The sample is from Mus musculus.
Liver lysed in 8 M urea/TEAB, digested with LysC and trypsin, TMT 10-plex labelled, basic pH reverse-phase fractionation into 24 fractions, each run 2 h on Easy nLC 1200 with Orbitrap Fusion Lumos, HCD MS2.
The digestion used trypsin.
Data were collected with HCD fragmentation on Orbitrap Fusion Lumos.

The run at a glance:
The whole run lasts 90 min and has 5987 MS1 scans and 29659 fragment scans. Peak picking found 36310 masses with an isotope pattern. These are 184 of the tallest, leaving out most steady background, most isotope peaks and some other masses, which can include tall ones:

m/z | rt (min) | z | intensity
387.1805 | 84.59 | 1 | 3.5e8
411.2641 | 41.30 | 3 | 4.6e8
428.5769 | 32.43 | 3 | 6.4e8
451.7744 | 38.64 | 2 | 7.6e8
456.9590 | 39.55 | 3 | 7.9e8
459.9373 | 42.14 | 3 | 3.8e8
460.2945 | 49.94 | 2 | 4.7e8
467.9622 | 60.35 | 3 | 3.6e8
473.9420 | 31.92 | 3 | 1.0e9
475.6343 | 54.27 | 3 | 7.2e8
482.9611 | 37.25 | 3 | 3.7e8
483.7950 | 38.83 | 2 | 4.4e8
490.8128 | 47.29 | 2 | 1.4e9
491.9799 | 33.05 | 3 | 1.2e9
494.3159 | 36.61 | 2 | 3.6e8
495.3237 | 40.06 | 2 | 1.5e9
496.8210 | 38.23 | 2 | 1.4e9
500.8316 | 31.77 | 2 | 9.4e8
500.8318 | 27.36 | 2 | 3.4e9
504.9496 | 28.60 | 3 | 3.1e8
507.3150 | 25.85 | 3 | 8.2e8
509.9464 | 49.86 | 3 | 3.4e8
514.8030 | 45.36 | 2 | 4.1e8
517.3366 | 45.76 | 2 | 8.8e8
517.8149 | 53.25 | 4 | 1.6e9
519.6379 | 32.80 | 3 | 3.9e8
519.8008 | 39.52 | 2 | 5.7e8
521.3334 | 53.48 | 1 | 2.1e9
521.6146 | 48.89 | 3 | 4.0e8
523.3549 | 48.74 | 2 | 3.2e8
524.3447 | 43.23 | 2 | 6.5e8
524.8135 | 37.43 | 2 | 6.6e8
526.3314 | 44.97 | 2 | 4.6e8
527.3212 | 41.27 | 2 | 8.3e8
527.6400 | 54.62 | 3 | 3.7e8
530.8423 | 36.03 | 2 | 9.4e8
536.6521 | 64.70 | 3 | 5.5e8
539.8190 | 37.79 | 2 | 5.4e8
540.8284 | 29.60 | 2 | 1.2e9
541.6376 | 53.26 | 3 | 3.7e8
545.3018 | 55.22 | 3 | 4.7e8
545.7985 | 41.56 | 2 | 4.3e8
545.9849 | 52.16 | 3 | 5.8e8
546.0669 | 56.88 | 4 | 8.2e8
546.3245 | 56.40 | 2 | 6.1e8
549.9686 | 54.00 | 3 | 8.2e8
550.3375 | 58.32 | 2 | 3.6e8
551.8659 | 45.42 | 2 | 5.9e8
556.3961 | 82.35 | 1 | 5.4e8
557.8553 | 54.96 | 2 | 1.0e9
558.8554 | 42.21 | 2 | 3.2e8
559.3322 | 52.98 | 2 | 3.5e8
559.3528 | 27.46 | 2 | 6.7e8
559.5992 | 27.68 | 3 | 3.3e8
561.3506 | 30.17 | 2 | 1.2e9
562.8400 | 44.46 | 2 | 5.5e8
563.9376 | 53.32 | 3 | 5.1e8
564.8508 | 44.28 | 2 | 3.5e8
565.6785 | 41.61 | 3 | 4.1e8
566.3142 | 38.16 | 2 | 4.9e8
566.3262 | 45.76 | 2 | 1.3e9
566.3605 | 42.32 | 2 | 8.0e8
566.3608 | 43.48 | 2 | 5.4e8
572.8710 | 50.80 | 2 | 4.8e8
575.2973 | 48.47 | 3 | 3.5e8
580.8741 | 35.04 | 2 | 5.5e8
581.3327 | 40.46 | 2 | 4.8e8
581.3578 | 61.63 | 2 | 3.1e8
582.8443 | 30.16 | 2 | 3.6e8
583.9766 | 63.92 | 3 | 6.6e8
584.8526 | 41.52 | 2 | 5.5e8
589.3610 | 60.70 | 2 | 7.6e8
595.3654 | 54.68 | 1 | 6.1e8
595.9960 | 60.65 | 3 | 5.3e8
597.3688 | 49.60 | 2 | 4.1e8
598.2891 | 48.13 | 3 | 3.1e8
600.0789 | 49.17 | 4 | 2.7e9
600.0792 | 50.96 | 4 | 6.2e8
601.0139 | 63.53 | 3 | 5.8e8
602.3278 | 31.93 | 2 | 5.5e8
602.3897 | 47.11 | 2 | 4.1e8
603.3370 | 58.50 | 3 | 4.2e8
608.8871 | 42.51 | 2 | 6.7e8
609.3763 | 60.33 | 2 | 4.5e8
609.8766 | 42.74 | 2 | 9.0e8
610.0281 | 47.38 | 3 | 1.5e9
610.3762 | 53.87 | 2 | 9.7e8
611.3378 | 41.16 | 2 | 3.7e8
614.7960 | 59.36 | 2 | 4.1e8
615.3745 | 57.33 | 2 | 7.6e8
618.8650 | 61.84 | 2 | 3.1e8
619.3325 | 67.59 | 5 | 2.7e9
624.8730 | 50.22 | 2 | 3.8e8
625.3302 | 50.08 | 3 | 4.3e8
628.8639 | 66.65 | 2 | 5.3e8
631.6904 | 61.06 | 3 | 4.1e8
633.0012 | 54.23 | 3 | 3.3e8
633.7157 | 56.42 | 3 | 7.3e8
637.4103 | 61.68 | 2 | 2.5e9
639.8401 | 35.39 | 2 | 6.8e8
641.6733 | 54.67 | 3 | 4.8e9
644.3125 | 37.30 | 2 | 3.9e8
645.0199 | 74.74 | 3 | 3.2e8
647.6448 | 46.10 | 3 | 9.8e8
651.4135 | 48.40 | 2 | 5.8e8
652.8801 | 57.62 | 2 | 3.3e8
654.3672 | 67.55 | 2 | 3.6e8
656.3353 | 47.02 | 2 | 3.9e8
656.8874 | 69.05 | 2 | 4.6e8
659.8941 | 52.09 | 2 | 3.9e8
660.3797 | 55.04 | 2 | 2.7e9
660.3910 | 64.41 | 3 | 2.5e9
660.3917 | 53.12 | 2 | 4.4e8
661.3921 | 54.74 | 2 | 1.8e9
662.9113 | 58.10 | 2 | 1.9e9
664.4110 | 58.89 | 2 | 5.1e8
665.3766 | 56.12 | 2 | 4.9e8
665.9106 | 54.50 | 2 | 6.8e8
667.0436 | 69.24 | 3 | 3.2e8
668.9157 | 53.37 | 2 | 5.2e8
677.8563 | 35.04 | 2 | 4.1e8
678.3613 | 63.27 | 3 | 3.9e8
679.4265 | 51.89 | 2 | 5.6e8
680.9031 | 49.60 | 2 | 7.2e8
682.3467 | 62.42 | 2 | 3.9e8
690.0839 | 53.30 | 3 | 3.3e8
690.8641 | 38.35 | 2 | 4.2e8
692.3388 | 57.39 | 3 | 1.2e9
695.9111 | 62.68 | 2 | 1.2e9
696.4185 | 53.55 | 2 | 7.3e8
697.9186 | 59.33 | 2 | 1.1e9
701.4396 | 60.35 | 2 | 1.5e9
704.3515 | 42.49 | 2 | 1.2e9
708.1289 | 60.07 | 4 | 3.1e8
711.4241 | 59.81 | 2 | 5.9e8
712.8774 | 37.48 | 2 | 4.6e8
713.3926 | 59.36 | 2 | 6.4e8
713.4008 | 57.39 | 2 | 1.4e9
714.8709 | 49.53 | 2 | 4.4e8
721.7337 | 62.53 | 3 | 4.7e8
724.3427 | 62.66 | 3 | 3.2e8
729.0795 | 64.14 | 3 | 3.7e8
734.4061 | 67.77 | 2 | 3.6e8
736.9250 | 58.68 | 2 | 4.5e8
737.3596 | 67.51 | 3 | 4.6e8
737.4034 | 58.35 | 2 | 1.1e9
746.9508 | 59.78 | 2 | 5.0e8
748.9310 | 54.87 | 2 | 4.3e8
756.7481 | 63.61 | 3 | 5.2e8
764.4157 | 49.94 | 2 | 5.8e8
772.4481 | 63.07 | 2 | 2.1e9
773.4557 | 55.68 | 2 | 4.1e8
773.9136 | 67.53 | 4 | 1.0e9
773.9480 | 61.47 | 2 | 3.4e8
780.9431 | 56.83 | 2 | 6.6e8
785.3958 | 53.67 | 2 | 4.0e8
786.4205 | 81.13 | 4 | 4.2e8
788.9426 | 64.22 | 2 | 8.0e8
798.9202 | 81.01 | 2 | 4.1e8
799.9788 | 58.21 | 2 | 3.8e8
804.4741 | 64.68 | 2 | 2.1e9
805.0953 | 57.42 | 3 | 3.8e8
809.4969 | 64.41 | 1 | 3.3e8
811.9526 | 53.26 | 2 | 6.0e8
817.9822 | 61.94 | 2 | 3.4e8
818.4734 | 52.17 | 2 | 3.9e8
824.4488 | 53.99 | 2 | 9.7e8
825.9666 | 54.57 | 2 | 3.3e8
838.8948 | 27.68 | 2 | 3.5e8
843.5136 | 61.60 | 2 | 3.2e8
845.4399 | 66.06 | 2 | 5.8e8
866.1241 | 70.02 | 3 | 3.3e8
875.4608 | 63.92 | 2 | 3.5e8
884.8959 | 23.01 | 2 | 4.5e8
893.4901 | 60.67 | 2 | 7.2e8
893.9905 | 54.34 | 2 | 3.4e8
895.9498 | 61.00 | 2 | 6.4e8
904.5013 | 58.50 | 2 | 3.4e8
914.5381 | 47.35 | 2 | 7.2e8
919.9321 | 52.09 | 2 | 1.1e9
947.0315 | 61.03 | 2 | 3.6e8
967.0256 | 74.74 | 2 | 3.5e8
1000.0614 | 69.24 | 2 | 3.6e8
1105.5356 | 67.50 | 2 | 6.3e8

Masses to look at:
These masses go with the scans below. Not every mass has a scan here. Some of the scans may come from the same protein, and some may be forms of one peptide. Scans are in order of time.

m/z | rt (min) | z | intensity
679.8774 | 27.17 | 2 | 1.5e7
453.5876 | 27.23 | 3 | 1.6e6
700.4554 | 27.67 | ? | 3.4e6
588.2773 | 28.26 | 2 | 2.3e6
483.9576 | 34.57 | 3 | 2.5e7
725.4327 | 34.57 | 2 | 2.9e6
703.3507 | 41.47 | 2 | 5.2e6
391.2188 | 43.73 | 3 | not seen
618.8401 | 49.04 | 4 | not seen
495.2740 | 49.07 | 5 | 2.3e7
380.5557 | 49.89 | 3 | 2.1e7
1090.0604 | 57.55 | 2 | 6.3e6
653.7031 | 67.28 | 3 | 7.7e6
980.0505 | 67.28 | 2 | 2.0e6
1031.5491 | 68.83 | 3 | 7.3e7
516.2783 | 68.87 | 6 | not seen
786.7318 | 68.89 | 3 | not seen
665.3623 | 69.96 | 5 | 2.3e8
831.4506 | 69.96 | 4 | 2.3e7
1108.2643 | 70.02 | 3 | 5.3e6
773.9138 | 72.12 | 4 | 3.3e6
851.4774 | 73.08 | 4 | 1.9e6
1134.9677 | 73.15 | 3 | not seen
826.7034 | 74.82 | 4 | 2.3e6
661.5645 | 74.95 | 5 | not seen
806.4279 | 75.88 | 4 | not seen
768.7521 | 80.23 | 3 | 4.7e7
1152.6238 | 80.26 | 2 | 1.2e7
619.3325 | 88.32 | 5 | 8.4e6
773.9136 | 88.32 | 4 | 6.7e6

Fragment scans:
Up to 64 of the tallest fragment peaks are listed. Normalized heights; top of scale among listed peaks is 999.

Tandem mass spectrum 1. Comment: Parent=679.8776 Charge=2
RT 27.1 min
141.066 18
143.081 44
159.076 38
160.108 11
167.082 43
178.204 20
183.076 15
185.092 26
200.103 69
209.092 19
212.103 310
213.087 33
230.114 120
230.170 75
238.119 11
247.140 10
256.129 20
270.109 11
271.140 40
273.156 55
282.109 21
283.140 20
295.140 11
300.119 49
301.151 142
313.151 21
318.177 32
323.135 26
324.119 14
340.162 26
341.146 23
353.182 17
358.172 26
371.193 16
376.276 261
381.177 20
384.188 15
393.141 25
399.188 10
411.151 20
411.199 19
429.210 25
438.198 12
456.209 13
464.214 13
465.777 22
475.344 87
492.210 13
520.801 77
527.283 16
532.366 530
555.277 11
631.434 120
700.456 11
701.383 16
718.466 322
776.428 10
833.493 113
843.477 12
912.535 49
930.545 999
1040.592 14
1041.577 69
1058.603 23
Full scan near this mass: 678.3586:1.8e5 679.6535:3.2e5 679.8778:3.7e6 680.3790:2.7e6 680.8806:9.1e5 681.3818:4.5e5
Matches:
#1 ASAAQPDSVGVK(tmt)	near certain
Source protein: E3 ubiquitin/ISG15 ligase TRIM25 (Trim25, Q61510)
Fragment matches: y1 376.276 | y2 475.344 | y3 532.366 | y4 631.434 | y5 718.466 | y6 833.493 | y7 930.545 | y7++ 465.777 | y8 1058.603 | b2 159.076 | b3 230.114 | b4 301.151 | b5 429.210 | y5-H2O 700.456 | y7-H2O 912.535 | y8-H2O 1040.592 | y8-NH3 1041.577 | y8-H2O++ 520.801 | b2-H2O 141.066 | b3-H2O 212.103 | b4-H2O 283.140 | b5-H2O 411.199 | a4 273.156 | AA internal 143.081 | PD-CO internal 185.092 | AQ internal 200.103 | PD internal 213.087 | AAQ internal 271.140 | PDS-H2O internal 282.109 | PDS internal 300.119 | QPD internal 341.146 | SAAQ internal 358.172 | PDSV internal 399.188 | PDSVG internal 456.209 | PDSVGV internal 555.277 | intact tag 230.170

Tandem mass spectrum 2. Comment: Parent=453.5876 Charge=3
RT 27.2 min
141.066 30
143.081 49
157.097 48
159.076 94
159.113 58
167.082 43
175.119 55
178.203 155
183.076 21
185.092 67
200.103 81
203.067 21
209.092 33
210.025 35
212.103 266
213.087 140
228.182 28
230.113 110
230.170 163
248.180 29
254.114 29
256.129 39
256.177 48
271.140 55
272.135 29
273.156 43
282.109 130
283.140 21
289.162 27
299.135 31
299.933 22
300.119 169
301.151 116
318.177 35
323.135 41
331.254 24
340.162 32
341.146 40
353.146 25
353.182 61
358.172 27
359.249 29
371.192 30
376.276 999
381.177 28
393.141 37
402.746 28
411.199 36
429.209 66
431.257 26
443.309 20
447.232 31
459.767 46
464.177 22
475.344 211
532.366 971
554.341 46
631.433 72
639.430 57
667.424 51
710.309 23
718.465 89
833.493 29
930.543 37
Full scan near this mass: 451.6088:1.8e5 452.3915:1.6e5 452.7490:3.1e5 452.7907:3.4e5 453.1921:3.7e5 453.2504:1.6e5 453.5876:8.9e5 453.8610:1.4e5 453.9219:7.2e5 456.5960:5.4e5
The same neutral mass as scan 1, at another charge and at about the same time. Recurring here: scan 1's b5, y1, y2, y3, y4, y5, y6 and y7.
Matches:
#1 ASAAQPDSVGVK(tmt)	near certain
Source protein: E3 ubiquitin/ISG15 ligase TRIM25 (Trim25, Q61510)
Fragment matches: y1 376.276 | y2 475.344 | y3 532.366 | y4 631.433 | y5 718.465 | y6 833.493 | y7 930.543 | b2 159.076 | b3 230.113 | b4 301.151 | b5 429.209 | y1-NH3 359.249 | b2-H2O 141.066 | b3-H2O 212.103 | b4-H2O 283.140 | b5-H2O 411.199 | b8-H2O 710.309 | a4 273.156 | AA internal 143.081 | VG internal 157.097 | PD-CO internal 185.092 | AQ internal 200.103 | DS internal 203.067 | PD internal 213.087 | AAQ internal 271.140 | PDS-H2O internal 282.109 | PDS internal 300.119 | QPD internal 341.146 | SAAQ internal 358.172 | intact tag 230.170

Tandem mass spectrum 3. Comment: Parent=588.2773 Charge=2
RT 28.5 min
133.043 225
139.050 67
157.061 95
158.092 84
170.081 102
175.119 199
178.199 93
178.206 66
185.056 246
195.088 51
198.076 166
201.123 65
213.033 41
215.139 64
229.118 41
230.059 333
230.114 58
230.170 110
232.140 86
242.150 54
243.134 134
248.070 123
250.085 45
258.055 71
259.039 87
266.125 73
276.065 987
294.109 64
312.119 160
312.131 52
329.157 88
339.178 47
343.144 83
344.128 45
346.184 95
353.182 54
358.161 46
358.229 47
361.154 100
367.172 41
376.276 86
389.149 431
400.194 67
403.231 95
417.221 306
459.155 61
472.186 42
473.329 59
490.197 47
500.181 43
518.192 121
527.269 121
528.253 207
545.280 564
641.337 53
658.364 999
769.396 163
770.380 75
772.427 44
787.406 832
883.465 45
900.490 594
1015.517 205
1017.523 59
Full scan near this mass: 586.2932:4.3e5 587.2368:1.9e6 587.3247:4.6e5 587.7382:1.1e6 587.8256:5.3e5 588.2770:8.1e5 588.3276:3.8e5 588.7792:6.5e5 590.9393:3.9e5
Matches:
#1 C(cam)DLEIQANGR	near certain
Source protein: Protein-glutamine gamma-glutamyltransferase 2 (Tgm2, P21981)
Fragment matches: y1 175.119 | y2 232.140 | y3 346.184 | y4 417.221 | y5 545.280 | y6 658.364 | y7 787.406 | y8 900.490 | y9 1015.517 | b2 276.065 | b3 389.149 | b4 518.192 | y1-NH3 158.092 | y3-NH3 329.157 | y4-NH3 400.194 | y5-NH3 528.253 | y6-NH3 641.337 | y7-H2O 769.396 | y7-NH3 770.380 | y8-NH3 883.465 | b2-H2O 258.055 | b4-H2O 500.181 | a1 133.043 | a2 248.070 | a3 361.154 | a4 490.197 | DL-CO internal 201.123 | LE-CO internal 215.139 | DL internal 229.118 | IQ internal 242.150 | LE internal 243.134 | DLE internal 358.161

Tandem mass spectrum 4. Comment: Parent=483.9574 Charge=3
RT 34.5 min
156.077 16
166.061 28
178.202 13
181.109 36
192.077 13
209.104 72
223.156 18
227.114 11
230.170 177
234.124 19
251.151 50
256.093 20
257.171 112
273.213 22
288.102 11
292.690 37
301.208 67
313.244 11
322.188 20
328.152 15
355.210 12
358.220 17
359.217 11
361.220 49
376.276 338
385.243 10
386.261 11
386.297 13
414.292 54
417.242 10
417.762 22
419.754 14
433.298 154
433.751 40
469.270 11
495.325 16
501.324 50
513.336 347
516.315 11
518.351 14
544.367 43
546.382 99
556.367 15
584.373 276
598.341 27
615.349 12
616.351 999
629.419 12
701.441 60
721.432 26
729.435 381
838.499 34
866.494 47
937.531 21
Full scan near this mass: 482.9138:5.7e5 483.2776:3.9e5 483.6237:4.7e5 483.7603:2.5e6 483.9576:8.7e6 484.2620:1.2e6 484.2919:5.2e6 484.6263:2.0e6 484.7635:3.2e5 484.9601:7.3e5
Matches:
#1 (tmt)-ALSDLHAHK(tmt)	near certain
Source protein: Hemoglobin subunit alpha (Hba, P01942) (or a close relative)
Fragment matches: y1 376.276 | y2 513.336 | y2++ 257.171 | y3 584.373 | y3++ 292.690 | y4 721.432 | y4++ 361.220 | y5++ 417.762 | b1 301.208 | b2 414.292 | b3 501.324 | b4 616.351 | b5 729.435 | b6 866.494 | b6++ 433.751 | b7 937.531 | b7++ 469.270 | y2-H2O 495.325 | b4-H2O 598.341 | a1 273.213 | a2 386.297 | a5 701.441 | a6 838.499 | HA-CO internal 181.109 | HA internal 209.104 | LH-CO internal 223.156 | LH internal 251.151 | LHA internal 322.188 | intact tag 230.170

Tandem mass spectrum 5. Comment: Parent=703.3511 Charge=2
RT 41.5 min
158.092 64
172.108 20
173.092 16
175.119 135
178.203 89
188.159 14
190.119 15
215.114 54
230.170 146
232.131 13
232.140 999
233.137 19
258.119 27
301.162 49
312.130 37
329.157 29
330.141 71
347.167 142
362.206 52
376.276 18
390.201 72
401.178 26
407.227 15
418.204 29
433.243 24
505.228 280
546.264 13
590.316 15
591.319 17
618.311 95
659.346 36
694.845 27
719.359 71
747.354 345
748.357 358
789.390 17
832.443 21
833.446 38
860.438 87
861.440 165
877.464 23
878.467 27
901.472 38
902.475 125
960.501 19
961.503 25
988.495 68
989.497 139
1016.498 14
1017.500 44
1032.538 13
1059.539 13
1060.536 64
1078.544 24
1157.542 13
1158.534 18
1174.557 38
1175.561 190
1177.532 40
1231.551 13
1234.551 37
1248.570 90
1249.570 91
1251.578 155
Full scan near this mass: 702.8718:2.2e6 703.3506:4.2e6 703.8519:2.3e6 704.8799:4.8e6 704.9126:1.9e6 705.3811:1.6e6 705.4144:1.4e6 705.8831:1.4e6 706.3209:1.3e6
Matches:
#1 (tmt)-C(cam)DLEIQAN(deam)GR	near certain
Source protein: Protein-glutamine gamma-glutamyltransferase 2 (Tgm2, P21981)
Fragment matches: y1 175.119 | y2 232.140 | y3 347.167 | y4 418.204 | y5 546.264 | y6 659.346 | y8 901.472 | y9 1016.498 | b1 390.201 | b2 505.228 | b3 618.311 | b4 747.354 | b5 860.438 | b6 988.495 | b7 1059.539 | b8 1174.557 | y1-NH3 158.092 | y2-NH3 215.114 | y3-H2O 329.157 | y3-NH3 330.141 | y4-NH3 401.178 | b8-NH3 1157.542 | a1 362.206 | a3 590.316 | a4 719.359 | a5 832.443 | a6 960.501 | intact tag 230.170

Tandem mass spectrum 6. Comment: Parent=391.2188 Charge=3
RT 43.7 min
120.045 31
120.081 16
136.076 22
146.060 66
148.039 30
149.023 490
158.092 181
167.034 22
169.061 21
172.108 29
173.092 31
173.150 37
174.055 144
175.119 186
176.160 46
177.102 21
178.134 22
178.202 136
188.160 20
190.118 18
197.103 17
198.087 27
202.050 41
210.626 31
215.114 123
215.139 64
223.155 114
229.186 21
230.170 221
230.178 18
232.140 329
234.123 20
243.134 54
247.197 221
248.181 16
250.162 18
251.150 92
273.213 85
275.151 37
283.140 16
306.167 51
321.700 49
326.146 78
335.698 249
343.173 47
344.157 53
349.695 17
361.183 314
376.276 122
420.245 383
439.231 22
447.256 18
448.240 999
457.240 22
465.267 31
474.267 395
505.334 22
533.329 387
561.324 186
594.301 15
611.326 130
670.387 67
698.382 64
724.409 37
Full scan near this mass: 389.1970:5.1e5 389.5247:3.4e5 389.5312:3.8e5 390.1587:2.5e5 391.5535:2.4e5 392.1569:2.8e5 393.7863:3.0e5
Matches:
#1 (tmt)-W(diox)IHIEGR	very likely
Source protein: Ketohexokinase (Khk, P97328)
Fragment matches: y1 175.119 | y2 232.140 | y3 361.183 | y4 474.267 | y5 611.326 | y5++ 306.167 | y6 724.409 | b1 448.240 | b2 561.324 | b3 698.382 | b3++ 349.695 | y1-NH3 158.092 | y2-NH3 215.114 | y3-H2O 343.173 | y3-NH3 344.157 | y4-NH3 457.240 | y5-NH3 594.301 | a1 420.245 | a2 533.329 | a3 670.387 | IE-CO internal 215.139 | IH-CO internal 223.155 | IE internal 243.134 | IH internal 251.150 | intact tag 230.170

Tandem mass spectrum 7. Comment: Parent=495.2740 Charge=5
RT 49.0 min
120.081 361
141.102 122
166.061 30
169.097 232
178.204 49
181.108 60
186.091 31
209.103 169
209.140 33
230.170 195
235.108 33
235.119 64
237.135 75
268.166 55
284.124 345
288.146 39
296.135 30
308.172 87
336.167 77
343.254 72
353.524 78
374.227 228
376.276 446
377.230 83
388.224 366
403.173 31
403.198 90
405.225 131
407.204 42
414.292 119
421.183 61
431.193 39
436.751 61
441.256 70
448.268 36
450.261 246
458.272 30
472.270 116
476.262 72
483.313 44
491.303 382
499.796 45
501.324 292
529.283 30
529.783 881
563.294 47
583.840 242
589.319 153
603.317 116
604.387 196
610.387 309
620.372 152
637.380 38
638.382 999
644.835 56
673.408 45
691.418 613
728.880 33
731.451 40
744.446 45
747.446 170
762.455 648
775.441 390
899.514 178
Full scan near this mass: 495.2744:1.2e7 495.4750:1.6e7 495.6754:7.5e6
Matches:
#1 (tmt)-LASHHPADFTPAVHASLDK(tmt)	near certain
Source protein: Hemoglobin subunit alpha (Hba, P01942) (or a close relative)
Fragment matches: y1 376.276 | y2 491.303 | y3 604.387 | y4 691.418 | y5 762.455 | y6 899.514 | y6++ 450.261 | y7++ 499.796 | y9++ 583.840 | b1 343.254 | b2 414.292 | b3 501.324 | b4 638.382 | b5 775.441 | b5++ 388.224 | b6++ 436.751 | b7++ 472.270 | b8++ 529.783 | b8+++ 353.524 | b9++ 603.317 | y4-H2O 673.408 | y5-H2O 744.446 | y6-H2O++ 441.256 | b3-H2O 483.313 | b4-H2O 620.372 | b10-H2O++ 644.835 | b12-H2O++ 728.880 | a4 610.387 | a5 747.446 | PA-CO internal 141.102 | PA internal 169.097 | HA-CO internal 181.108 | HA internal 209.103 | VH-CO internal 209.140 | HP internal 235.119 | VH internal 237.135 | PAV internal 268.166 | PAD internal 284.124 | ASH internal 296.135 | AVH internal 308.172 | PAVH internal 405.225 | HPAD internal 421.183 | PADF internal 431.193 | PAVHA internal 476.262 | PAVHAS internal 563.294 | F immonium 120.081 | intact tag 230.170

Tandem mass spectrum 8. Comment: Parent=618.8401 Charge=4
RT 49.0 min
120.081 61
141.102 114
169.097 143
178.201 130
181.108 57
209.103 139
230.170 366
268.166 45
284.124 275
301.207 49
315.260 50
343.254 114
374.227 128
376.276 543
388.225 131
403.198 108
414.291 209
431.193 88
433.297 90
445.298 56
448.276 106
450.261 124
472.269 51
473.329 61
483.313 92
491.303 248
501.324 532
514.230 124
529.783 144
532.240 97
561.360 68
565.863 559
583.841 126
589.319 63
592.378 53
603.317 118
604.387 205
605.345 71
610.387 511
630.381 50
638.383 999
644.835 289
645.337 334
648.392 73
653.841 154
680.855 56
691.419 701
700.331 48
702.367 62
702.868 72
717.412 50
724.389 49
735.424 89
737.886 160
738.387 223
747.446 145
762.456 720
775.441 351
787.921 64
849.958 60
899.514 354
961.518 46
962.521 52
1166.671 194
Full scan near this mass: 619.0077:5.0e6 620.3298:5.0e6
Same neutral mass as scan 7, in a different charge state and at about the same time. The peaks in common include scan 7's y1, y2, y3, y4, y5, y6, y6++ and y9++.
Matches:
#1 (tmt)-LASHHPADFTPAVHASLDK(tmt)	near certain
Source protein: Hemoglobin subunit alpha (Hba, P01942) (or a close relative)
Fragment matches: y1 376.276 | y2 491.303 | y3 604.387 | y4 691.419 | y5 762.456 | y6 899.514 | y6++ 450.261 | y9 1166.671 | y9++ 583.841 | b1 343.254 | b2 414.291 | b3 501.324 | b4 638.383 | b5 775.441 | b5++ 388.225 | b7++ 472.269 | b8++ 529.783 | b9++ 603.317 | b10++ 653.841 | b11++ 702.367 | b12++ 737.886 | b3-H2O 483.313 | b10-H2O++ 644.835 | a1 315.260 | a3 473.329 | a4 610.387 | a5 747.446 | PA-CO internal 141.102 | PA internal 169.097 | HA-CO internal 181.108 | HA internal 209.103 | PAV internal 268.166 | PAD internal 284.124 | PADF internal 431.193 | PADFT internal 532.240 | F immonium 120.081 | intact tag 230.170 | b10-H2O++ iso1 645.337 | b11++ iso1 702.868 | b12++ iso1 738.387

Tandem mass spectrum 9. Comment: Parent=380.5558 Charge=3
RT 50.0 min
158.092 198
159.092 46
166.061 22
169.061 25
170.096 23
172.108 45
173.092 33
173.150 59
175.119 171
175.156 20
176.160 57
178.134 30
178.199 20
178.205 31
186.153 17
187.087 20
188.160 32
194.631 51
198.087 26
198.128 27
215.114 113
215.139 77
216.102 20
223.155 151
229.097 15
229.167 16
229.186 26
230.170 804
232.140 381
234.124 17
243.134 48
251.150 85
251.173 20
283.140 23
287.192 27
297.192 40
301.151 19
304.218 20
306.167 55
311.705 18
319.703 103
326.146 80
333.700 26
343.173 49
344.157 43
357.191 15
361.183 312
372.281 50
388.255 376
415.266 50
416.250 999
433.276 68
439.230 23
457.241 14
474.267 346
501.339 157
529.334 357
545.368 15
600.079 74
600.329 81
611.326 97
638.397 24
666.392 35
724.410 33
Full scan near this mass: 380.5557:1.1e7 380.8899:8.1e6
Compared with scan 6, the neutral mass is about 31.99 Da lighter. Shared peaks include that scan's y1, y2, y3, y4, y5, y5++ and y6. Moved by the same mass, divided by the ion's charge: that scan's b1 to 416.250, b2 to 529.334, b3 to 666.392, b3++ to 333.700.
Matches:
#1 (tmt)-WIHIEGR	near certain
Source protein: Ketohexokinase (Khk, P97328)
Fragment matches: y1 175.119 | y2 232.140 | y3 361.183 | y4 474.267 | y5 611.326 | y5++ 306.167 | y6 724.410 | b1 416.250 | b2 529.334 | b3 666.392 | b3++ 333.700 | y1-NH3 158.092 | y2-NH3 215.114 | y3-H2O 343.173 | y3-NH3 344.157 | y4-NH3 457.241 | a1 388.255 | a2 501.339 | a3 638.397 | IE-CO internal 215.139 | IH-CO internal 223.155 | IE internal 243.134 | IH internal 251.150 | W immonium 159.092 | intact tag 230.170

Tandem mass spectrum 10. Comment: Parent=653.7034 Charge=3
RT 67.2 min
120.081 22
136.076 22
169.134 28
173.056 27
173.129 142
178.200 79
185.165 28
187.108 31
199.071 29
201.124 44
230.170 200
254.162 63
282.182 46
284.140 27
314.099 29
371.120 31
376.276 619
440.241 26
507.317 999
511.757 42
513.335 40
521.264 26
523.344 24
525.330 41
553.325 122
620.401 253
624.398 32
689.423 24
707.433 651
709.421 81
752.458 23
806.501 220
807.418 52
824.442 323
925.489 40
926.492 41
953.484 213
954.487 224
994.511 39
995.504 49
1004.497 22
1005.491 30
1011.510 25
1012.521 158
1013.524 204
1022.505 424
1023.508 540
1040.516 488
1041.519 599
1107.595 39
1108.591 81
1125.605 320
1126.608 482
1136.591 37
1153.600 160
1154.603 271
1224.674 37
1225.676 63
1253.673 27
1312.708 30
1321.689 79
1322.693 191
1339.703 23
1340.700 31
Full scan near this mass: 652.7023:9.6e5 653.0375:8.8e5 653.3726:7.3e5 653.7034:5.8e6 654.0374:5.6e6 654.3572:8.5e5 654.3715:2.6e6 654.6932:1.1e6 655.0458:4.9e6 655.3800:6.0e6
Matches:
#1 RPWIVGDESIVSLMK(tmt)	near certain
Source protein: Kynureninase (Kynu, Q9CXF0)
Fragment matches: y1 376.276 | y2 507.317 | y3 620.401 | y4 707.433 | y5 806.501 | b2 254.162 | b3 440.241 | b4 553.325 | b6 709.421 | b7 824.442 | b8 953.484 | b9 1040.516 | b10 1153.600 | b12 1339.703 | y4-H2O 689.423 | b7-NH3 807.418 | b9-H2O 1022.505 | b9-H2O++ 511.757 | b12-H2O 1321.689 | a4 525.330 | a8 925.489 | a9 1012.521 | a10 1125.605 | GD internal 173.056 | SI-CO internal 173.129 | VS internal 187.108 | SI internal 201.124 | PW internal 284.140 | intact tag 230.170 | a8 iso1 926.492 | b8 iso1 954.487 | b9-H2O iso1 1023.508 | b9 iso1 1041.519 | b12 iso1 1340.700

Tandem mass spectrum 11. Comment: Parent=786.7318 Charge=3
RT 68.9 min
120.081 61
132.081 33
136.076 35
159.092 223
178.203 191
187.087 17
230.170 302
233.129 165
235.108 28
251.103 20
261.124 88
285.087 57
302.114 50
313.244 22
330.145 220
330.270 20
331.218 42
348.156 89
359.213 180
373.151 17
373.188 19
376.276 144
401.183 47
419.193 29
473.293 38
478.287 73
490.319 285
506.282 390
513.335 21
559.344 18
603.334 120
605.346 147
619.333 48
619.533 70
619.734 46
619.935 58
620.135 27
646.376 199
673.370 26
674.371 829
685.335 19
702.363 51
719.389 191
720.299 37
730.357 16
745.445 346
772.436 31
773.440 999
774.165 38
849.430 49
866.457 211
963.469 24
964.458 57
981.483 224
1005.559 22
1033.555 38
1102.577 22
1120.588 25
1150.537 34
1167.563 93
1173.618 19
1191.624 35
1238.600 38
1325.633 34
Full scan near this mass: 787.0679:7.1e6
Matches:
#1 (tmt)-EFPAVPYSAWDFNDNK(tmt)	near certain
Source protein: Pancreatic alpha-amylase 2a5 (Amy2a5, P00688)
Fragment matches: y1 376.276 | y2 490.319 | y3 605.346 | y4 719.389 | y5 866.457 | y6 981.483 | y7 1167.563 | y8 1238.600 | y9 1325.633 | b1 359.213 | b2 506.282 | b3 603.334 | b4 674.371 | b5 773.440 | b7 1033.555 | b8 1120.588 | b9 1191.624 | y2-NH3 473.293 | y4-NH3 702.363 | y5-NH3 849.430 | y6-H2O 963.469 | y6-NH3 964.458 | y7-NH3 1150.537 | b8-H2O 1102.577 | b9-H2O 1173.618 | a1 331.218 | a2 478.287 | a4 646.376 | a5 745.445 | a7 1005.559 | PY-CO internal 233.129 | YS internal 251.103 | PY internal 261.124 | WD internal 302.114 | PYS-H2O internal 330.145 | PYS internal 348.156 | AWD internal 373.151 | PYSA internal 419.193 | PYSAWD internal 720.299 | F immonium 120.081 | Y immonium 136.076 | W immonium 159.092 | intact tag 230.170

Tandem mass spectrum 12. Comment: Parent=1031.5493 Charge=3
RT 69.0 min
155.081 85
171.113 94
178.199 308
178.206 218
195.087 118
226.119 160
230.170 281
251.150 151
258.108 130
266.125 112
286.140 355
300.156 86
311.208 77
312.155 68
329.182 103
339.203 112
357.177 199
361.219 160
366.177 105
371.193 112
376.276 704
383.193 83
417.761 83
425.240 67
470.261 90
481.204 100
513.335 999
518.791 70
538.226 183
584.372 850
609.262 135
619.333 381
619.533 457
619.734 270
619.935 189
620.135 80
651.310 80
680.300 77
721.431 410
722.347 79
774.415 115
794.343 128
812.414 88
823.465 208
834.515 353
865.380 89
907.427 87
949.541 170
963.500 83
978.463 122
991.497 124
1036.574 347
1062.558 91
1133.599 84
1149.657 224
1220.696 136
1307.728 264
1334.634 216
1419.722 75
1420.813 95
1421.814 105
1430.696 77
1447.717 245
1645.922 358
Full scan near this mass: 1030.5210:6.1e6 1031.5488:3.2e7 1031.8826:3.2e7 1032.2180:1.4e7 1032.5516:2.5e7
Compared with scan 4, this peptide measures about 1642.78 Da heavier. Shared peaks include that scan's y1, y2, y3, y4, y4++ and y5++.
Matches:
#1 VADALANAAGHLDDLPGALSALSDLHAHK(tmt)	near certain
Source protein: a variant or close relative of Hemoglobin subunit alpha (Hba, P01942)
Fragment matches: y1 376.276 | y2 513.335 | y3 584.372 | y4 721.431 | y4++ 361.219 | y5 834.515 | y5++ 417.761 | y6 949.541 | y7 1036.574 | y7++ 518.791 | y8 1149.657 | y9 1220.696 | y10 1307.728 | y11 1420.813 | y14 1645.922 | y14++ 823.465 | b2 171.113 | b3 286.140 | b4 357.177 | b5 470.261 | b11 991.497 | b14 1334.634 | b15 1447.717 | b15-NH3 1430.696 | a4 329.182 | a11 963.500 | a15 1419.722 | PG internal 155.081 | GH internal 195.087 | PGA internal 226.119 | HL internal 251.150 | ADA internal 258.108 | AGH internal 266.125 | DAL internal 300.156 | LPGA internal 339.203 | HLD internal 366.177 | ADAL internal 371.193 | DLPG internal 383.193 | HLDD internal 481.204 | intact tag 230.170 | y11 iso1 1421.814

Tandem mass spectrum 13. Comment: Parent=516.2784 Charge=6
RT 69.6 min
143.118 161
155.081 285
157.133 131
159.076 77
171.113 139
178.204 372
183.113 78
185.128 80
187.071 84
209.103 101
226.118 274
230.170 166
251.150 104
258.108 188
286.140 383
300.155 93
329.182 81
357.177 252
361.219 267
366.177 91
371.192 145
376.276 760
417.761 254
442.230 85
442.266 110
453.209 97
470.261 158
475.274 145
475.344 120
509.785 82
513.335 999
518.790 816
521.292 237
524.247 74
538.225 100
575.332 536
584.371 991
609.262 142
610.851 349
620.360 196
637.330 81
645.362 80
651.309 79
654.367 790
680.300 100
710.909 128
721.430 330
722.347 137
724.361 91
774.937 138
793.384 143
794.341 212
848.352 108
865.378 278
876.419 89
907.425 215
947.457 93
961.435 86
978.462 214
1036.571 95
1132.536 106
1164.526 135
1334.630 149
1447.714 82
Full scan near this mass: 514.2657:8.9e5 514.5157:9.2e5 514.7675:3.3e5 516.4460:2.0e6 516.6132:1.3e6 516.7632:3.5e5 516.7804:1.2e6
The same neutral mass as scan 12, in a different charge state. Shared peaks include scan 12's y1, y2, y3, y4, y4++, y5++, y7 and y7++.
Matches:
#1 VADALANAAGHLDDLPGALSALSDLHAHK(tmt)	near certain
Source protein: a variant or close relative of Hemoglobin subunit alpha (Hba, P01942)
Fragment matches: y1 376.276 | y2 513.335 | y3 584.371 | y4 721.430 | y4++ 361.219 | y5++ 417.761 | y6++ 475.274 | y7 1036.571 | y7++ 518.790 | y8++ 575.332 | y9++ 610.851 | y10++ 654.367 | y11++ 710.909 | y13++ 774.937 | b2 171.113 | b3 286.140 | b4 357.177 | b5 470.261 | b14 1334.630 | b15 1447.714 | b15++ 724.361 | y7-H2O++ 509.785 | y10-H2O++ 645.362 | b7-H2O 637.330 | a2 143.118 | a4 329.182 | a5 442.266 | PG internal 155.081 | AL-CO internal 157.133 | SA internal 159.076 | AL internal 185.128 | AD internal 187.071 | HA internal 209.103 | PGA internal 226.118 | HL internal 251.150 | ADA internal 258.108 | DAL internal 300.155 | HLD internal 366.177 | ADAL internal 371.192 | SDLH internal 453.209 | intact tag 230.170

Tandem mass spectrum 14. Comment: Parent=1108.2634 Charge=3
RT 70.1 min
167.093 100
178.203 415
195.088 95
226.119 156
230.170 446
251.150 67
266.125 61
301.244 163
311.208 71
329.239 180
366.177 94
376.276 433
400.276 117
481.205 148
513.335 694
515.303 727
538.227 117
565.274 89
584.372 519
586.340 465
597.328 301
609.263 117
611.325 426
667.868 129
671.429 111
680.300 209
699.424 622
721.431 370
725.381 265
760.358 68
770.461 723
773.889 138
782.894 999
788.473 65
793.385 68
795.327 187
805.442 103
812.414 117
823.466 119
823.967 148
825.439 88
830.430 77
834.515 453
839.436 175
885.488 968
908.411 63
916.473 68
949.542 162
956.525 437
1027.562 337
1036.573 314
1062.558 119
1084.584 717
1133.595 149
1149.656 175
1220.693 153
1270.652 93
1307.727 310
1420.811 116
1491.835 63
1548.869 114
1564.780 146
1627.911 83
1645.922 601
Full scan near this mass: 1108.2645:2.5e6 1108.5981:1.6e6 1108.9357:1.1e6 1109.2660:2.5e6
Relative to scan 4, this peptide measures about 1872.92 Da heavier. Shared peaks include scan 4's y1, y2, y3 and y4.
Matches:
#1 (tmt)-VADALAS(fo)AAGHLDDLPGALSALSDLHAHK(tmt)	very likely
Source protein: Hemoglobin subunit alpha (Hba, P01942) (or a close relative)
Fragment matches: y1 376.276 | y2 513.335 | y3 584.372 | y4 721.431 | y5 834.515 | y6 949.542 | y7 1036.573 | y8 1149.656 | y9 1220.693 | y10 1307.727 | y11 1420.811 | y13 1548.869 | y14 1645.922 | y14++ 823.466 | b1 329.239 | b2 400.276 | b3 515.303 | b4 586.340 | b5 699.424 | b6 770.461 | b7 885.488 | b8 956.525 | b9 1027.562 | b10 1084.584 | b11++ 611.325 | b12++ 667.868 | b13++ 725.381 | b14 1564.780 | b14++ 782.894 | b15++ 839.436 | b17++ 916.473 | y14-H2O 1627.911 | b14-H2O++ 773.889 | b15-H2O++ 830.430 | a1 301.244 | a5 671.429 | GH-CO internal 167.093 | GH internal 195.088 | PGA internal 226.119 | HL internal 251.150 | AGH internal 266.125 | HLD internal 366.177 | HLDD internal 481.205 | intact tag 230.170 | y14++ iso1 823.967

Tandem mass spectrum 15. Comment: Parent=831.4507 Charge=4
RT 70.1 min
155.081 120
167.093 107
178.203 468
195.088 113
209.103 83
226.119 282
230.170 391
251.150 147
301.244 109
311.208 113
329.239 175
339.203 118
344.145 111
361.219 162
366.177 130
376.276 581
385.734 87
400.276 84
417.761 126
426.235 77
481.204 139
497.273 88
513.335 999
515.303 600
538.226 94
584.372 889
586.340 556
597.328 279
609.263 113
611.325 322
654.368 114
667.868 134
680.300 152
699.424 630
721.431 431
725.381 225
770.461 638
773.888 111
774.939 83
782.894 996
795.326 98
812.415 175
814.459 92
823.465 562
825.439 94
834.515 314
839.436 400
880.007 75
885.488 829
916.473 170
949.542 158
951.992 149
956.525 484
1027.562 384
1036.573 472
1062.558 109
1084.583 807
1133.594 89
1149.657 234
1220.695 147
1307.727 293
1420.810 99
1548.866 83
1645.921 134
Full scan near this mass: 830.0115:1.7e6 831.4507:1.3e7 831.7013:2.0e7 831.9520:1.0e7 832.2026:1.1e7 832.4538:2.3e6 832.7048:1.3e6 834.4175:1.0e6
Against scan 13, the neutral mass is about 230.15 Da heavier. Shared peaks include that scan's y2, y3, y4, y4++, y5++, y7, y10++ and y13++. Shifted by that mass, divided by the ion's charge: scan 13's b15++ to 839.436.
Matches:
#1 (tmt)-VADALAN(deam)AAGHLDDLPGALSALSDLHAHK(tmt)	near certain
Source protein: a variant or close relative of Hemoglobin subunit alpha (Hba, P01942)
Fragment matches: y1 376.276 | y2 513.335 | y3 584.372 | y4 721.431 | y4++ 361.219 | y5 834.515 | y5++ 417.761 | y6 949.542 | y7 1036.573 | y8 1149.657 | y9 1220.695 | y10 1307.727 | y10++ 654.368 | y11 1420.810 | y13 1548.866 | y13++ 774.939 | y14 1645.921 | y14++ 823.465 | y15++ 880.007 | b1 329.239 | b2 400.276 | b3 515.303 | b4 586.340 | b5 699.424 | b6 770.461 | b7 885.488 | b8 956.525 | b9 1027.562 | b10 1084.583 | b11++ 611.325 | b12++ 667.868 | b13++ 725.381 | b14++ 782.894 | b15++ 839.436 | b17++ 916.473 | b18++ 951.992 | y14-H2O++ 814.459 | b14-H2O++ 773.888 | a1 301.244 | PG internal 155.081 | GH-CO internal 167.093 | GH internal 195.088 | HA internal 209.103 | PGA internal 226.119 | HL internal 251.150 | LPGA internal 339.203 | LDD internal 344.145 | HLD internal 366.177 | PGALS internal 426.235 | HLDD internal 481.204 | PGALSA internal 497.273 | intact tag 230.170

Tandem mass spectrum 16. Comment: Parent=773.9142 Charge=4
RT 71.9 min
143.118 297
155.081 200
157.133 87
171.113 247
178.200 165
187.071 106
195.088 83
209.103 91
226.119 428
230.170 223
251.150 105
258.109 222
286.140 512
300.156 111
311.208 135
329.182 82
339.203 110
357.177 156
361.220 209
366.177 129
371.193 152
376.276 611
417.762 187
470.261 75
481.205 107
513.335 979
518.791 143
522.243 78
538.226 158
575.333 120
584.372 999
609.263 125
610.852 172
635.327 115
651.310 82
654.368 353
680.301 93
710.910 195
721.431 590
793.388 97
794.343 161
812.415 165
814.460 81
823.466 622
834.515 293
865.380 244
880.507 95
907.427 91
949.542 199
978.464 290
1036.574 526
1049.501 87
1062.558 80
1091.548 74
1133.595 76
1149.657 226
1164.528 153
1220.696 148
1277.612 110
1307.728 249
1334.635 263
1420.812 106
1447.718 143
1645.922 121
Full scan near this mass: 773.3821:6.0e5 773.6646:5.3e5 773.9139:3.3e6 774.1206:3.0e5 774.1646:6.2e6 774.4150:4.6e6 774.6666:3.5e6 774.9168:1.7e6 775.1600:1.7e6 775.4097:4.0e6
Same neutral mass as scan 13, at another charge, but 2 min later. Shared peaks include that scan's y4++, y5++, y7, y7++, y8++, y9++, y10++ and y11++.
Matches:
#1 VADALANAAGHLDDLPGALSALSDLHAHK(tmt)	near certain
Source protein: a variant or close relative of Hemoglobin subunit alpha (Hba, P01942)
Fragment matches: y1 376.276 | y2 513.335 | y3 584.372 | y4 721.431 | y4++ 361.220 | y5 834.515 | y5++ 417.762 | y6 949.542 | y7 1036.574 | y7++ 518.791 | y8 1149.657 | y8++ 575.333 | y9 1220.696 | y9++ 610.852 | y10 1307.728 | y10++ 654.368 | y11 1420.812 | y11++ 710.910 | y14 1645.922 | y14++ 823.466 | b2 171.113 | b3 286.140 | b4 357.177 | b5 470.261 | b14 1334.635 | b15 1447.718 | y14-H2O++ 814.460 | a2 143.118 | a4 329.182 | PG internal 155.081 | AD internal 187.071 | GH internal 195.088 | HA internal 209.103 | PGA internal 226.119 | HL internal 251.150 | ADA internal 258.109 | DAL internal 300.156 | LPGA internal 339.203 | HLD internal 366.177 | ADAL internal 371.193 | HLDD internal 481.205 | intact tag 230.170

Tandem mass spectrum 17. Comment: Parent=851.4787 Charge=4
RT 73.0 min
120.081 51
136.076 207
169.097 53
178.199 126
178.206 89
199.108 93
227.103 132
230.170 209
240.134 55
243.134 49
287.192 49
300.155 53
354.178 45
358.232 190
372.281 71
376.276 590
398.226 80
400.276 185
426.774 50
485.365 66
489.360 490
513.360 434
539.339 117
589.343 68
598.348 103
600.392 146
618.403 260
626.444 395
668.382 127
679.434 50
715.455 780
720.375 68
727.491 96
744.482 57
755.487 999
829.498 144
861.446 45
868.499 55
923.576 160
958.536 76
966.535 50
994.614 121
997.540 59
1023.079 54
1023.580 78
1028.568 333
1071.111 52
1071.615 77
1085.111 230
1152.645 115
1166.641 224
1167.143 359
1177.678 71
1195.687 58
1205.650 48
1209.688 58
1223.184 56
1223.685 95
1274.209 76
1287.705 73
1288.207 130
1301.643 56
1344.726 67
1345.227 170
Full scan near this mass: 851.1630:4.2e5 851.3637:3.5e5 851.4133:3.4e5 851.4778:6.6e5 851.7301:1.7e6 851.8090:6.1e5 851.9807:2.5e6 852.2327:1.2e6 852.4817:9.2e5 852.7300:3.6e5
Matches:
#1 (tmt)-GLLIEPAANSYLLAERDLYLENPEIK(tmt)	near certain
Source protein: Protein-glutamine gamma-glutamyltransferase 2 (Tgm2, P21981)
Fragment matches: y1 376.276 | y2 489.360 | y3 618.403 | y4 715.455 | y4++ 358.232 | y5 829.498 | y6 958.536 | y7 1071.615 | y14++ 966.535 | y15++ 1023.079 | b1 287.192 | b2 400.276 | b3 513.360 | b4 626.444 | b5 755.487 | b7 923.576 | b8 994.614 | b10 1195.687 | b17++ 1028.568 | b18++ 1085.111 | b19++ 1166.641 | b20++ 1223.184 | b21++ 1287.705 | b22++ 1344.726 | y3-H2O 600.392 | b10-H2O 1177.678 | a2 372.281 | a3 485.365 | a5 727.491 | PA internal 169.097 | EP-CO internal 199.108 | EP internal 227.103 | PAA internal 240.134 | IE internal 243.134 | PAAN internal 354.178 | Y immonium 136.076 | intact tag 230.170 | y15++ iso1 1023.580 | b19++ iso1 1167.143 | b20++ iso1 1223.685 | b21++ iso1 1288.207 | b22++ iso1 1345.227

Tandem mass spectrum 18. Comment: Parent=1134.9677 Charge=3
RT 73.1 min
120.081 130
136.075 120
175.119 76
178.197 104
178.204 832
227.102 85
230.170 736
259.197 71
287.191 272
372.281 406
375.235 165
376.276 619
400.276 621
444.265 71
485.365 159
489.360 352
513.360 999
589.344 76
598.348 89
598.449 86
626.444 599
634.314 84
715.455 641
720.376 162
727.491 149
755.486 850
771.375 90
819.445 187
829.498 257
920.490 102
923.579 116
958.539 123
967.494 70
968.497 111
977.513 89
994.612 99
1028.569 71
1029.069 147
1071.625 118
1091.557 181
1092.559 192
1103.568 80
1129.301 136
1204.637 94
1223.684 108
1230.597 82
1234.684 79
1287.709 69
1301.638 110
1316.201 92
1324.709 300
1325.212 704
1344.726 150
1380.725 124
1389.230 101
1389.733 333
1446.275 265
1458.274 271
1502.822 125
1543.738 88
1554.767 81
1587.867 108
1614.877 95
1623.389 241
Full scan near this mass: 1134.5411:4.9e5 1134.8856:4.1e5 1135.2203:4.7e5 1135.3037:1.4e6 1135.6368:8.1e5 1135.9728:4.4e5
Same neutral mass as scan 17, in a different charge state and at about the same time. Shared peaks include scan 17's b21++, b22++, y1, y2, y4, y5, y6 and y7.
Matches:
#1 (tmt)-GLLIEPAANSYLLAERDLYLENPEIK(tmt)	near certain
Source protein: Protein-glutamine gamma-glutamyltransferase 2 (Tgm2, P21981)
Fragment matches: y1 376.276 | y2 489.360 | y4 715.455 | y5 829.498 | y6 958.539 | y7 1071.625 | y8 1234.684 | y21++ 1324.709 | y22++ 1389.230 | b1 287.191 | b2 400.276 | b3 513.360 | b4 626.444 | b5 755.486 | b7 923.579 | b8 994.612 | b17++ 1028.569 | b21++ 1287.709 | b22++ 1344.726 | y21-NH3++ 1316.201 | y22-NH3++ 1380.725 | a1 259.197 | a2 372.281 | a3 485.365 | a4 598.449 | a5 727.491 | parent-NH3+++ 1129.301 | EP internal 227.102 | Y immonium 136.075 | intact tag 230.170 | b17++ iso1 1029.069 | y21++ iso1 1325.212
Probable co-eluting peptide: (tmt)-VDEFVTGNLSFDQINQAFDLM(ox)HSGDSIR [z=3] - y1 175.119 | y3 375.235 | b2 444.265 | y6 634.314 | b4 720.376 | y7 771.375 | b5 819.445 | b6 920.490 | b7 977.513 | b8 1091.557 | b9 1204.637

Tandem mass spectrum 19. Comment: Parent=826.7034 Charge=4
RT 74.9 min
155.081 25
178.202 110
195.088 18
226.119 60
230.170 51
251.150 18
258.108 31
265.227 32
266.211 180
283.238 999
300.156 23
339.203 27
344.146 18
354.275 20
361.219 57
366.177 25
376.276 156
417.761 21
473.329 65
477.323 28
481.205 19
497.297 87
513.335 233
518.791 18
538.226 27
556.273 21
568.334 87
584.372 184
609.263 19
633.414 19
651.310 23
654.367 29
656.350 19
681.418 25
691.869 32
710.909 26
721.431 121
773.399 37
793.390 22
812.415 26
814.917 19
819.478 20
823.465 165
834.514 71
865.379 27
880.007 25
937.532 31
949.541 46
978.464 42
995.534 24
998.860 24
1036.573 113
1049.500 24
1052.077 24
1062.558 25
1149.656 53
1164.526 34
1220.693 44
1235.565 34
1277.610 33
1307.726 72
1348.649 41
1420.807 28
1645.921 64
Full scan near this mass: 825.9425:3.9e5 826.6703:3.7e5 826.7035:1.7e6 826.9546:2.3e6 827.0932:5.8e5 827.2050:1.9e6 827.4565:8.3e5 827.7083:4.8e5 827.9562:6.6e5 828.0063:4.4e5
Against scan 16, this peptide measures about 211.16 Da heavier. Shared peaks include that scan's y8, y9, y10, y10++, y11, y11++, y14 and y14++. Shifted by that mass: that scan's b3 to 497.297, b4 to 568.334, b5 to 681.418.
Matches:
#1 (tmt)-VAD(-h2o)ALANAAGHLDDLPGALSALSDLHAHK(tmt)	very likely
Source protein: a variant or close relative of Hemoglobin subunit alpha (Hba, P01942)
Fragment matches: y1 376.276 | y2 513.335 | y3 584.372 | y4 721.431 | y4++ 361.219 | y5 834.514 | y5++ 417.761 | y6 949.541 | y7 1036.573 | y7++ 518.791 | y8 1149.656 | y9 1220.693 | y10 1307.726 | y10++ 654.367 | y11 1420.807 | y11++ 710.909 | y14 1645.921 | y14++ 823.465 | y15++ 880.007 | b3 497.297 | b4 568.334 | b5 681.418 | b8 937.532 | b14++ 773.399 | PG internal 155.081 | GH internal 195.088 | PGA internal 226.119 | HL internal 251.150 | LPGA internal 339.203 | LDD internal 344.146 | HLD internal 366.177 | HLDD internal 481.205 | intact tag 230.170

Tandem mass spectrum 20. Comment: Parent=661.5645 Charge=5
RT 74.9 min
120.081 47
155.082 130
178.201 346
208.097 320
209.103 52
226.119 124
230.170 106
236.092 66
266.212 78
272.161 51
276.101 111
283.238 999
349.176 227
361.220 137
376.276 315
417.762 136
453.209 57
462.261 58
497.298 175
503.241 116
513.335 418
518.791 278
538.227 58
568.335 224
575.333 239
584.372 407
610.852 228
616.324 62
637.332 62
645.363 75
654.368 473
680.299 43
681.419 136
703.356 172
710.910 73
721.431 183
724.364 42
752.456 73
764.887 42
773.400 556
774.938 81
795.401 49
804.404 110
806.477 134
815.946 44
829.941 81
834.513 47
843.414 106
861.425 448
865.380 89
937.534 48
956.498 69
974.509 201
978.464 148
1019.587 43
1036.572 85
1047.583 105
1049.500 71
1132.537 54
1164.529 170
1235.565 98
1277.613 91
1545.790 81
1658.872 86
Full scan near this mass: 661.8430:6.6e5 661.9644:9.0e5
Same neutral mass as scan 19, at another charge and at about the same time. Recurring here: scan 19's y4, y4++, y5, y5++, y7, y7++, y10++ and y11++.
Matches:
#1 (tmt)-VAD(-h2o)ALANAAGHLDDLPGALSALSDLHAHK(tmt)	very likely
Source protein: a variant or close relative of Hemoglobin subunit alpha (Hba, P01942)
Fragment matches: y1 376.276 | y2 513.335 | y3 584.372 | y4 721.431 | y4++ 361.220 | y5 834.513 | y5++ 417.762 | y7 1036.572 | y7++ 518.791 | y8++ 575.333 | y9++ 610.852 | y10++ 654.368 | y11++ 710.910 | y13++ 774.938 | b3 497.298 | b4 568.335 | b5 681.419 | b6 752.456 | b8 937.534 | b14 1545.790 | b14++ 773.400 | b15 1658.872 | b15++ 829.941 | y10-H2O++ 645.363 | b10-H2O 1047.583 | b14-NH3++ 764.887 | PG internal 155.082 | HA internal 209.103 | PGA internal 226.119 | ALS internal 272.161 | SDLH internal 453.209 | intact tag 230.170

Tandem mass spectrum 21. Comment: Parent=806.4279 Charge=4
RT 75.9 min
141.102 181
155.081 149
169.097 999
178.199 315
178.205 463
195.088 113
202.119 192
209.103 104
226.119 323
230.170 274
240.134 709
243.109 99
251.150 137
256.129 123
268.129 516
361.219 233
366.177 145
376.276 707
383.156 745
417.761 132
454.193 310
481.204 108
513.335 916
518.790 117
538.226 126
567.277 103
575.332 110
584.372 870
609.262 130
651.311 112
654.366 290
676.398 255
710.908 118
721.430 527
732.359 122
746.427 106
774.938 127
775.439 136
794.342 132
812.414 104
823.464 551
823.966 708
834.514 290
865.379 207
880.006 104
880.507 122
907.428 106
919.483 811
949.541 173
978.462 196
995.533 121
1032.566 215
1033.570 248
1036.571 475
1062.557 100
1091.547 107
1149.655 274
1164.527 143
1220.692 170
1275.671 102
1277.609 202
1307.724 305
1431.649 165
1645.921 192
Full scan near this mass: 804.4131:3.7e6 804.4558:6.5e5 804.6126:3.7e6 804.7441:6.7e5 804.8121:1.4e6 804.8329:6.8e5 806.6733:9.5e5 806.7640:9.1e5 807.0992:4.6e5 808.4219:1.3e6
Against scan 16, this peptide measures about 130.05 Da heavier. The peaks in common include that scan's y8, y8++, y9, y10, y10++, y11++, y14 and y14++.
Matches:
#1 (tmt)-ADALANAAGHLDDLPGALSALSDLHAHK(tmt)	very likely
Source protein: a variant or close relative of Hemoglobin subunit alpha (Hba, P01942)
Fragment matches: y1 376.276 | y2 513.335 | y3 584.372 | y4 721.430 | y4++ 361.219 | y5 834.514 | y5++ 417.761 | y6 949.541 | y7 1036.571 | y7++ 518.790 | y8 1149.655 | y8++ 575.332 | y9 1220.692 | y10 1307.724 | y10++ 654.366 | y11++ 710.908 | y12++ 746.427 | y13++ 774.938 | y14 1645.921 | y14++ 823.464 | y15++ 880.006 | PGA internal 226.119 | HLD internal 366.177 | HLDD internal 481.204 | intact tag 230.170 | y13++ iso1 775.439 | y14++ iso1 823.966 | y15++ iso1 880.507

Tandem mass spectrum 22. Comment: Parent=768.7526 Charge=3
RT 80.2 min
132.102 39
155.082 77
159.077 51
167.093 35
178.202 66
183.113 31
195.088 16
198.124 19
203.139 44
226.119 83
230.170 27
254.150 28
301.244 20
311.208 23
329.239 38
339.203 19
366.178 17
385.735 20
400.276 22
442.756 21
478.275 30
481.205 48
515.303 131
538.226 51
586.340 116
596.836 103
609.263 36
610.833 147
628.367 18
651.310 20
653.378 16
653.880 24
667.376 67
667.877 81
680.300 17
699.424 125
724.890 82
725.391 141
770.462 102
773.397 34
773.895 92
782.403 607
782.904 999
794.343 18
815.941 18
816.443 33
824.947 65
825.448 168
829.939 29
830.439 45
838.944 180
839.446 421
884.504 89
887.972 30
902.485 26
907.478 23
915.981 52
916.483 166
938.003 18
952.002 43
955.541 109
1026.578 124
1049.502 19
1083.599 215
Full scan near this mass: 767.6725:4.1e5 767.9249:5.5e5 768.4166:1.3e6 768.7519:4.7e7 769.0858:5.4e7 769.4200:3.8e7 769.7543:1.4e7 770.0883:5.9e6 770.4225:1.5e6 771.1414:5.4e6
Compared with scan 15, this peptide measures about 1018.54 Da lighter. Recurring here: scan 15's b1, b2, b3, b4, b5 and b6.
Matches:
#1 (tmt)-VADALANAAGHLDDLPGALSAL	near certain
Source protein: a variant or close relative of Hemoglobin subunit alpha (Hba, P01942)
Fragment matches: y1 132.102 | y2 203.139 | y7 628.367 | b1 329.239 | b2 400.276 | b3 515.303 | b4 586.340 | b5 699.424 | b6 770.462 | b7 884.504 | b8 955.541 | b9 1026.578 | b10 1083.599 | b11++ 610.833 | b12++ 667.376 | b13++ 724.890 | b14++ 782.403 | b15++ 838.944 | b17++ 915.981 | b14-H2O++ 773.397 | b14-NH3++ 773.895 | b15-H2O++ 829.939 | b15-NH3++ 830.439 | a1 301.244 | PG internal 155.082 | SA internal 159.077 | GH-CO internal 167.093 | GH internal 195.088 | PGA internal 226.119 | LPGA internal 339.203 | HLD internal 366.178 | HLDD internal 481.205 | intact tag 230.170 | b12++ iso1 667.877 | b13++ iso1 725.391 | b14++ iso1 782.904

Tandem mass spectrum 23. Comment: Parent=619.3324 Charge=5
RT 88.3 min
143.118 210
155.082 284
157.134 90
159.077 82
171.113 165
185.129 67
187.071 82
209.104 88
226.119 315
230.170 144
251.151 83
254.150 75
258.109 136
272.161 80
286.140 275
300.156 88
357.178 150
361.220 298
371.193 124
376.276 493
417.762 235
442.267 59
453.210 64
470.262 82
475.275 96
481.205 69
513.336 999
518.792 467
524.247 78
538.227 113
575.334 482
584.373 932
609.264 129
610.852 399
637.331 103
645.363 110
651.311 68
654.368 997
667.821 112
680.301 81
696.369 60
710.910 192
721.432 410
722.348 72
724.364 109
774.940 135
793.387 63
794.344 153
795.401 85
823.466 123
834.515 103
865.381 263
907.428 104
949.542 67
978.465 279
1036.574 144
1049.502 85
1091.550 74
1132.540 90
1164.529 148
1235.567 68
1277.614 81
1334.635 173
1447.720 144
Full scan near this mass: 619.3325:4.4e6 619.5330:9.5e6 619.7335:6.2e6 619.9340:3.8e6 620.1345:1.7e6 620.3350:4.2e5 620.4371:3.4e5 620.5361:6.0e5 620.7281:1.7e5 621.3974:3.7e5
Same neutral mass as scan 12, in a different charge state, but 19 min later. Recurring here: that scan's y4, y4++, y5, y5++, y6, y7, y7++ and y14++.
Matches:
#1 VADALANAAGHLDDLPGALSALSDLHAHK(tmt)	near certain
Source protein: a variant or close relative of Hemoglobin subunit alpha (Hba, P01942)
Fragment matches: y1 376.276 | y2 513.336 | y3 584.373 | y4 721.432 | y4++ 361.220 | y5 834.515 | y5++ 417.762 | y6 949.542 | y6++ 475.275 | y7 1036.574 | y7++ 518.792 | y8++ 575.334 | y9++ 610.852 | y10++ 654.368 | y11++ 710.910 | y13++ 774.940 | y14++ 823.466 | b2 171.113 | b3 286.140 | b4 357.178 | b5 470.262 | b14 1334.635 | b14++ 667.821 | b15 1447.720 | b15++ 724.364 | y10-H2O++ 645.363 | b7-H2O 637.331 | a2 143.118 | a5 442.267 | PG internal 155.082 | AL-CO internal 157.134 | SA internal 159.077 | AL internal 185.129 | AD internal 187.071 | HA internal 209.104 | PGA internal 226.119 | HL internal 251.151 | ALS-H2O internal 254.150 | ADA internal 258.109 | ALS internal 272.161 | DAL internal 300.156 | ADAL internal 371.193 | SDLH internal 453.210 | HLDD internal 481.205 | intact tag 230.170

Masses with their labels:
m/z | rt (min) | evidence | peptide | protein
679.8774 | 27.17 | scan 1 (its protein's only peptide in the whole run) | ASAAQPDSVGVK(tmt) | Trim25 (rests on one peptide)
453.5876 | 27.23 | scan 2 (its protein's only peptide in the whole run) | ASAAQPDSVGVK(tmt) | Trim25 (rests on one peptide)
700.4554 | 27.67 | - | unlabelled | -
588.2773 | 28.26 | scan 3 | C(cam)DLEIQANGR | Tgm2
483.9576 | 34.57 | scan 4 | (tmt)-ALSDLHAHK(tmt) | Hba (or a close relative)
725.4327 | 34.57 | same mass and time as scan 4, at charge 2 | (tmt)-ALSDLHAHK(tmt) | Hba (or a close relative)
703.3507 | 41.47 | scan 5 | (tmt)-C(cam)DLEIQAN(deam)GR | Tgm2
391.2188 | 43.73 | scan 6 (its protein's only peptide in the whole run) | (tmt)-W(diox)IHIEGR | Khk (rests on one peptide)
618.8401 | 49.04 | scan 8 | (tmt)-LASHHPADFTPAVHASLDK(tmt) | Hba (or a close relative)
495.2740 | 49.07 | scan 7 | (tmt)-LASHHPADFTPAVHASLDK(tmt) | Hba (or a close relative)
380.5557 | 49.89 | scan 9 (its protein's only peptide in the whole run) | (tmt)-WIHIEGR | Khk (rests on one peptide)
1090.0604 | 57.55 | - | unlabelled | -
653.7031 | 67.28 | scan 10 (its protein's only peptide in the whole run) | RPWIVGDESIVSLMK(tmt) | Kynu (rests on one peptide)
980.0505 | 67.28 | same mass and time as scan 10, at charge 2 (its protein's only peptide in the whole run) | RPWIVGDESIVSLMK(tmt) | Kynu (rests on one peptide)
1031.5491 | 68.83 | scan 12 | VADALANAAGHLDDLPGALSALSDLHAHK(tmt) | a variant or close relative of Hba
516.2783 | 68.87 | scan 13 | VADALANAAGHLDDLPGALSALSDLHAHK(tmt) | a variant or close relative of Hba
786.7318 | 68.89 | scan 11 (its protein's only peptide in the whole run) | (tmt)-EFPAVPYSAWDFNDNK(tmt) | Amy2a5 (rests on one peptide)
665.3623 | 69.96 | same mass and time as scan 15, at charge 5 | (tmt)-VADALAN(deam)AAGHLDDLPGALSALSDLHAHK(tmt) | a variant or close relative of Hba
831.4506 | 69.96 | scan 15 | (tmt)-VADALAN(deam)AAGHLDDLPGALSALSDLHAHK(tmt) | a variant or close relative of Hba
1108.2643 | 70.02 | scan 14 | (tmt)-VADALAS(fo)AAGHLDDLPGALSALSDLHAHK(tmt) | Hba (or a close relative)
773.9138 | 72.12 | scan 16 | VADALANAAGHLDDLPGALSALSDLHAHK(tmt) | a variant or close relative of Hba
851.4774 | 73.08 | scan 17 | (tmt)-GLLIEPAANSYLLAERDLYLENPEIK(tmt) | Tgm2
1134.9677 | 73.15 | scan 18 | (tmt)-GLLIEPAANSYLLAERDLYLENPEIK(tmt) | Tgm2
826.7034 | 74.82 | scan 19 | (tmt)-VAD(-h2o)ALANAAGHLDDLPGALSALSDLHAHK(tmt) | a variant or close relative of Hba
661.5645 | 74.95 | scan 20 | (tmt)-VAD(-h2o)ALANAAGHLDDLPGALSALSDLHAHK(tmt) | a variant or close relative of Hba
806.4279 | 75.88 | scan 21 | (tmt)-ADALANAAGHLDDLPGALSALSDLHAHK(tmt) | a variant or close relative of Hba
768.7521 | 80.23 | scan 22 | (tmt)-VADALANAAGHLDDLPGALSAL | a variant or close relative of Hba
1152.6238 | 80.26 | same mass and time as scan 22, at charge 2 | (tmt)-VADALANAAGHLDDLPGALSAL | a variant or close relative of Hba
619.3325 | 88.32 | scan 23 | VADALANAAGHLDDLPGALSALSDLHAHK(tmt) | a variant or close relative of Hba
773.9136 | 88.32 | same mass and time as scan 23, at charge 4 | VADALANAAGHLDDLPGALSALSDLHAHK(tmt) | a variant or close relative of Hba

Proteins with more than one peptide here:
- Scans 3, 5, 17 and 18: 2 peptides of Protein-glutamine gamma-glutamyltransferase 2 (Tgm2, P21981). These scans cover residues 10-19 and 564-589 of its 686 residues.
- Scans 4, 7, 8, 12, 13, 14, 15, 16, 19, 20, 21, 22 and 23: 6 peptides of Hemoglobin subunit alpha (Hba, P01942) or of its close relatives.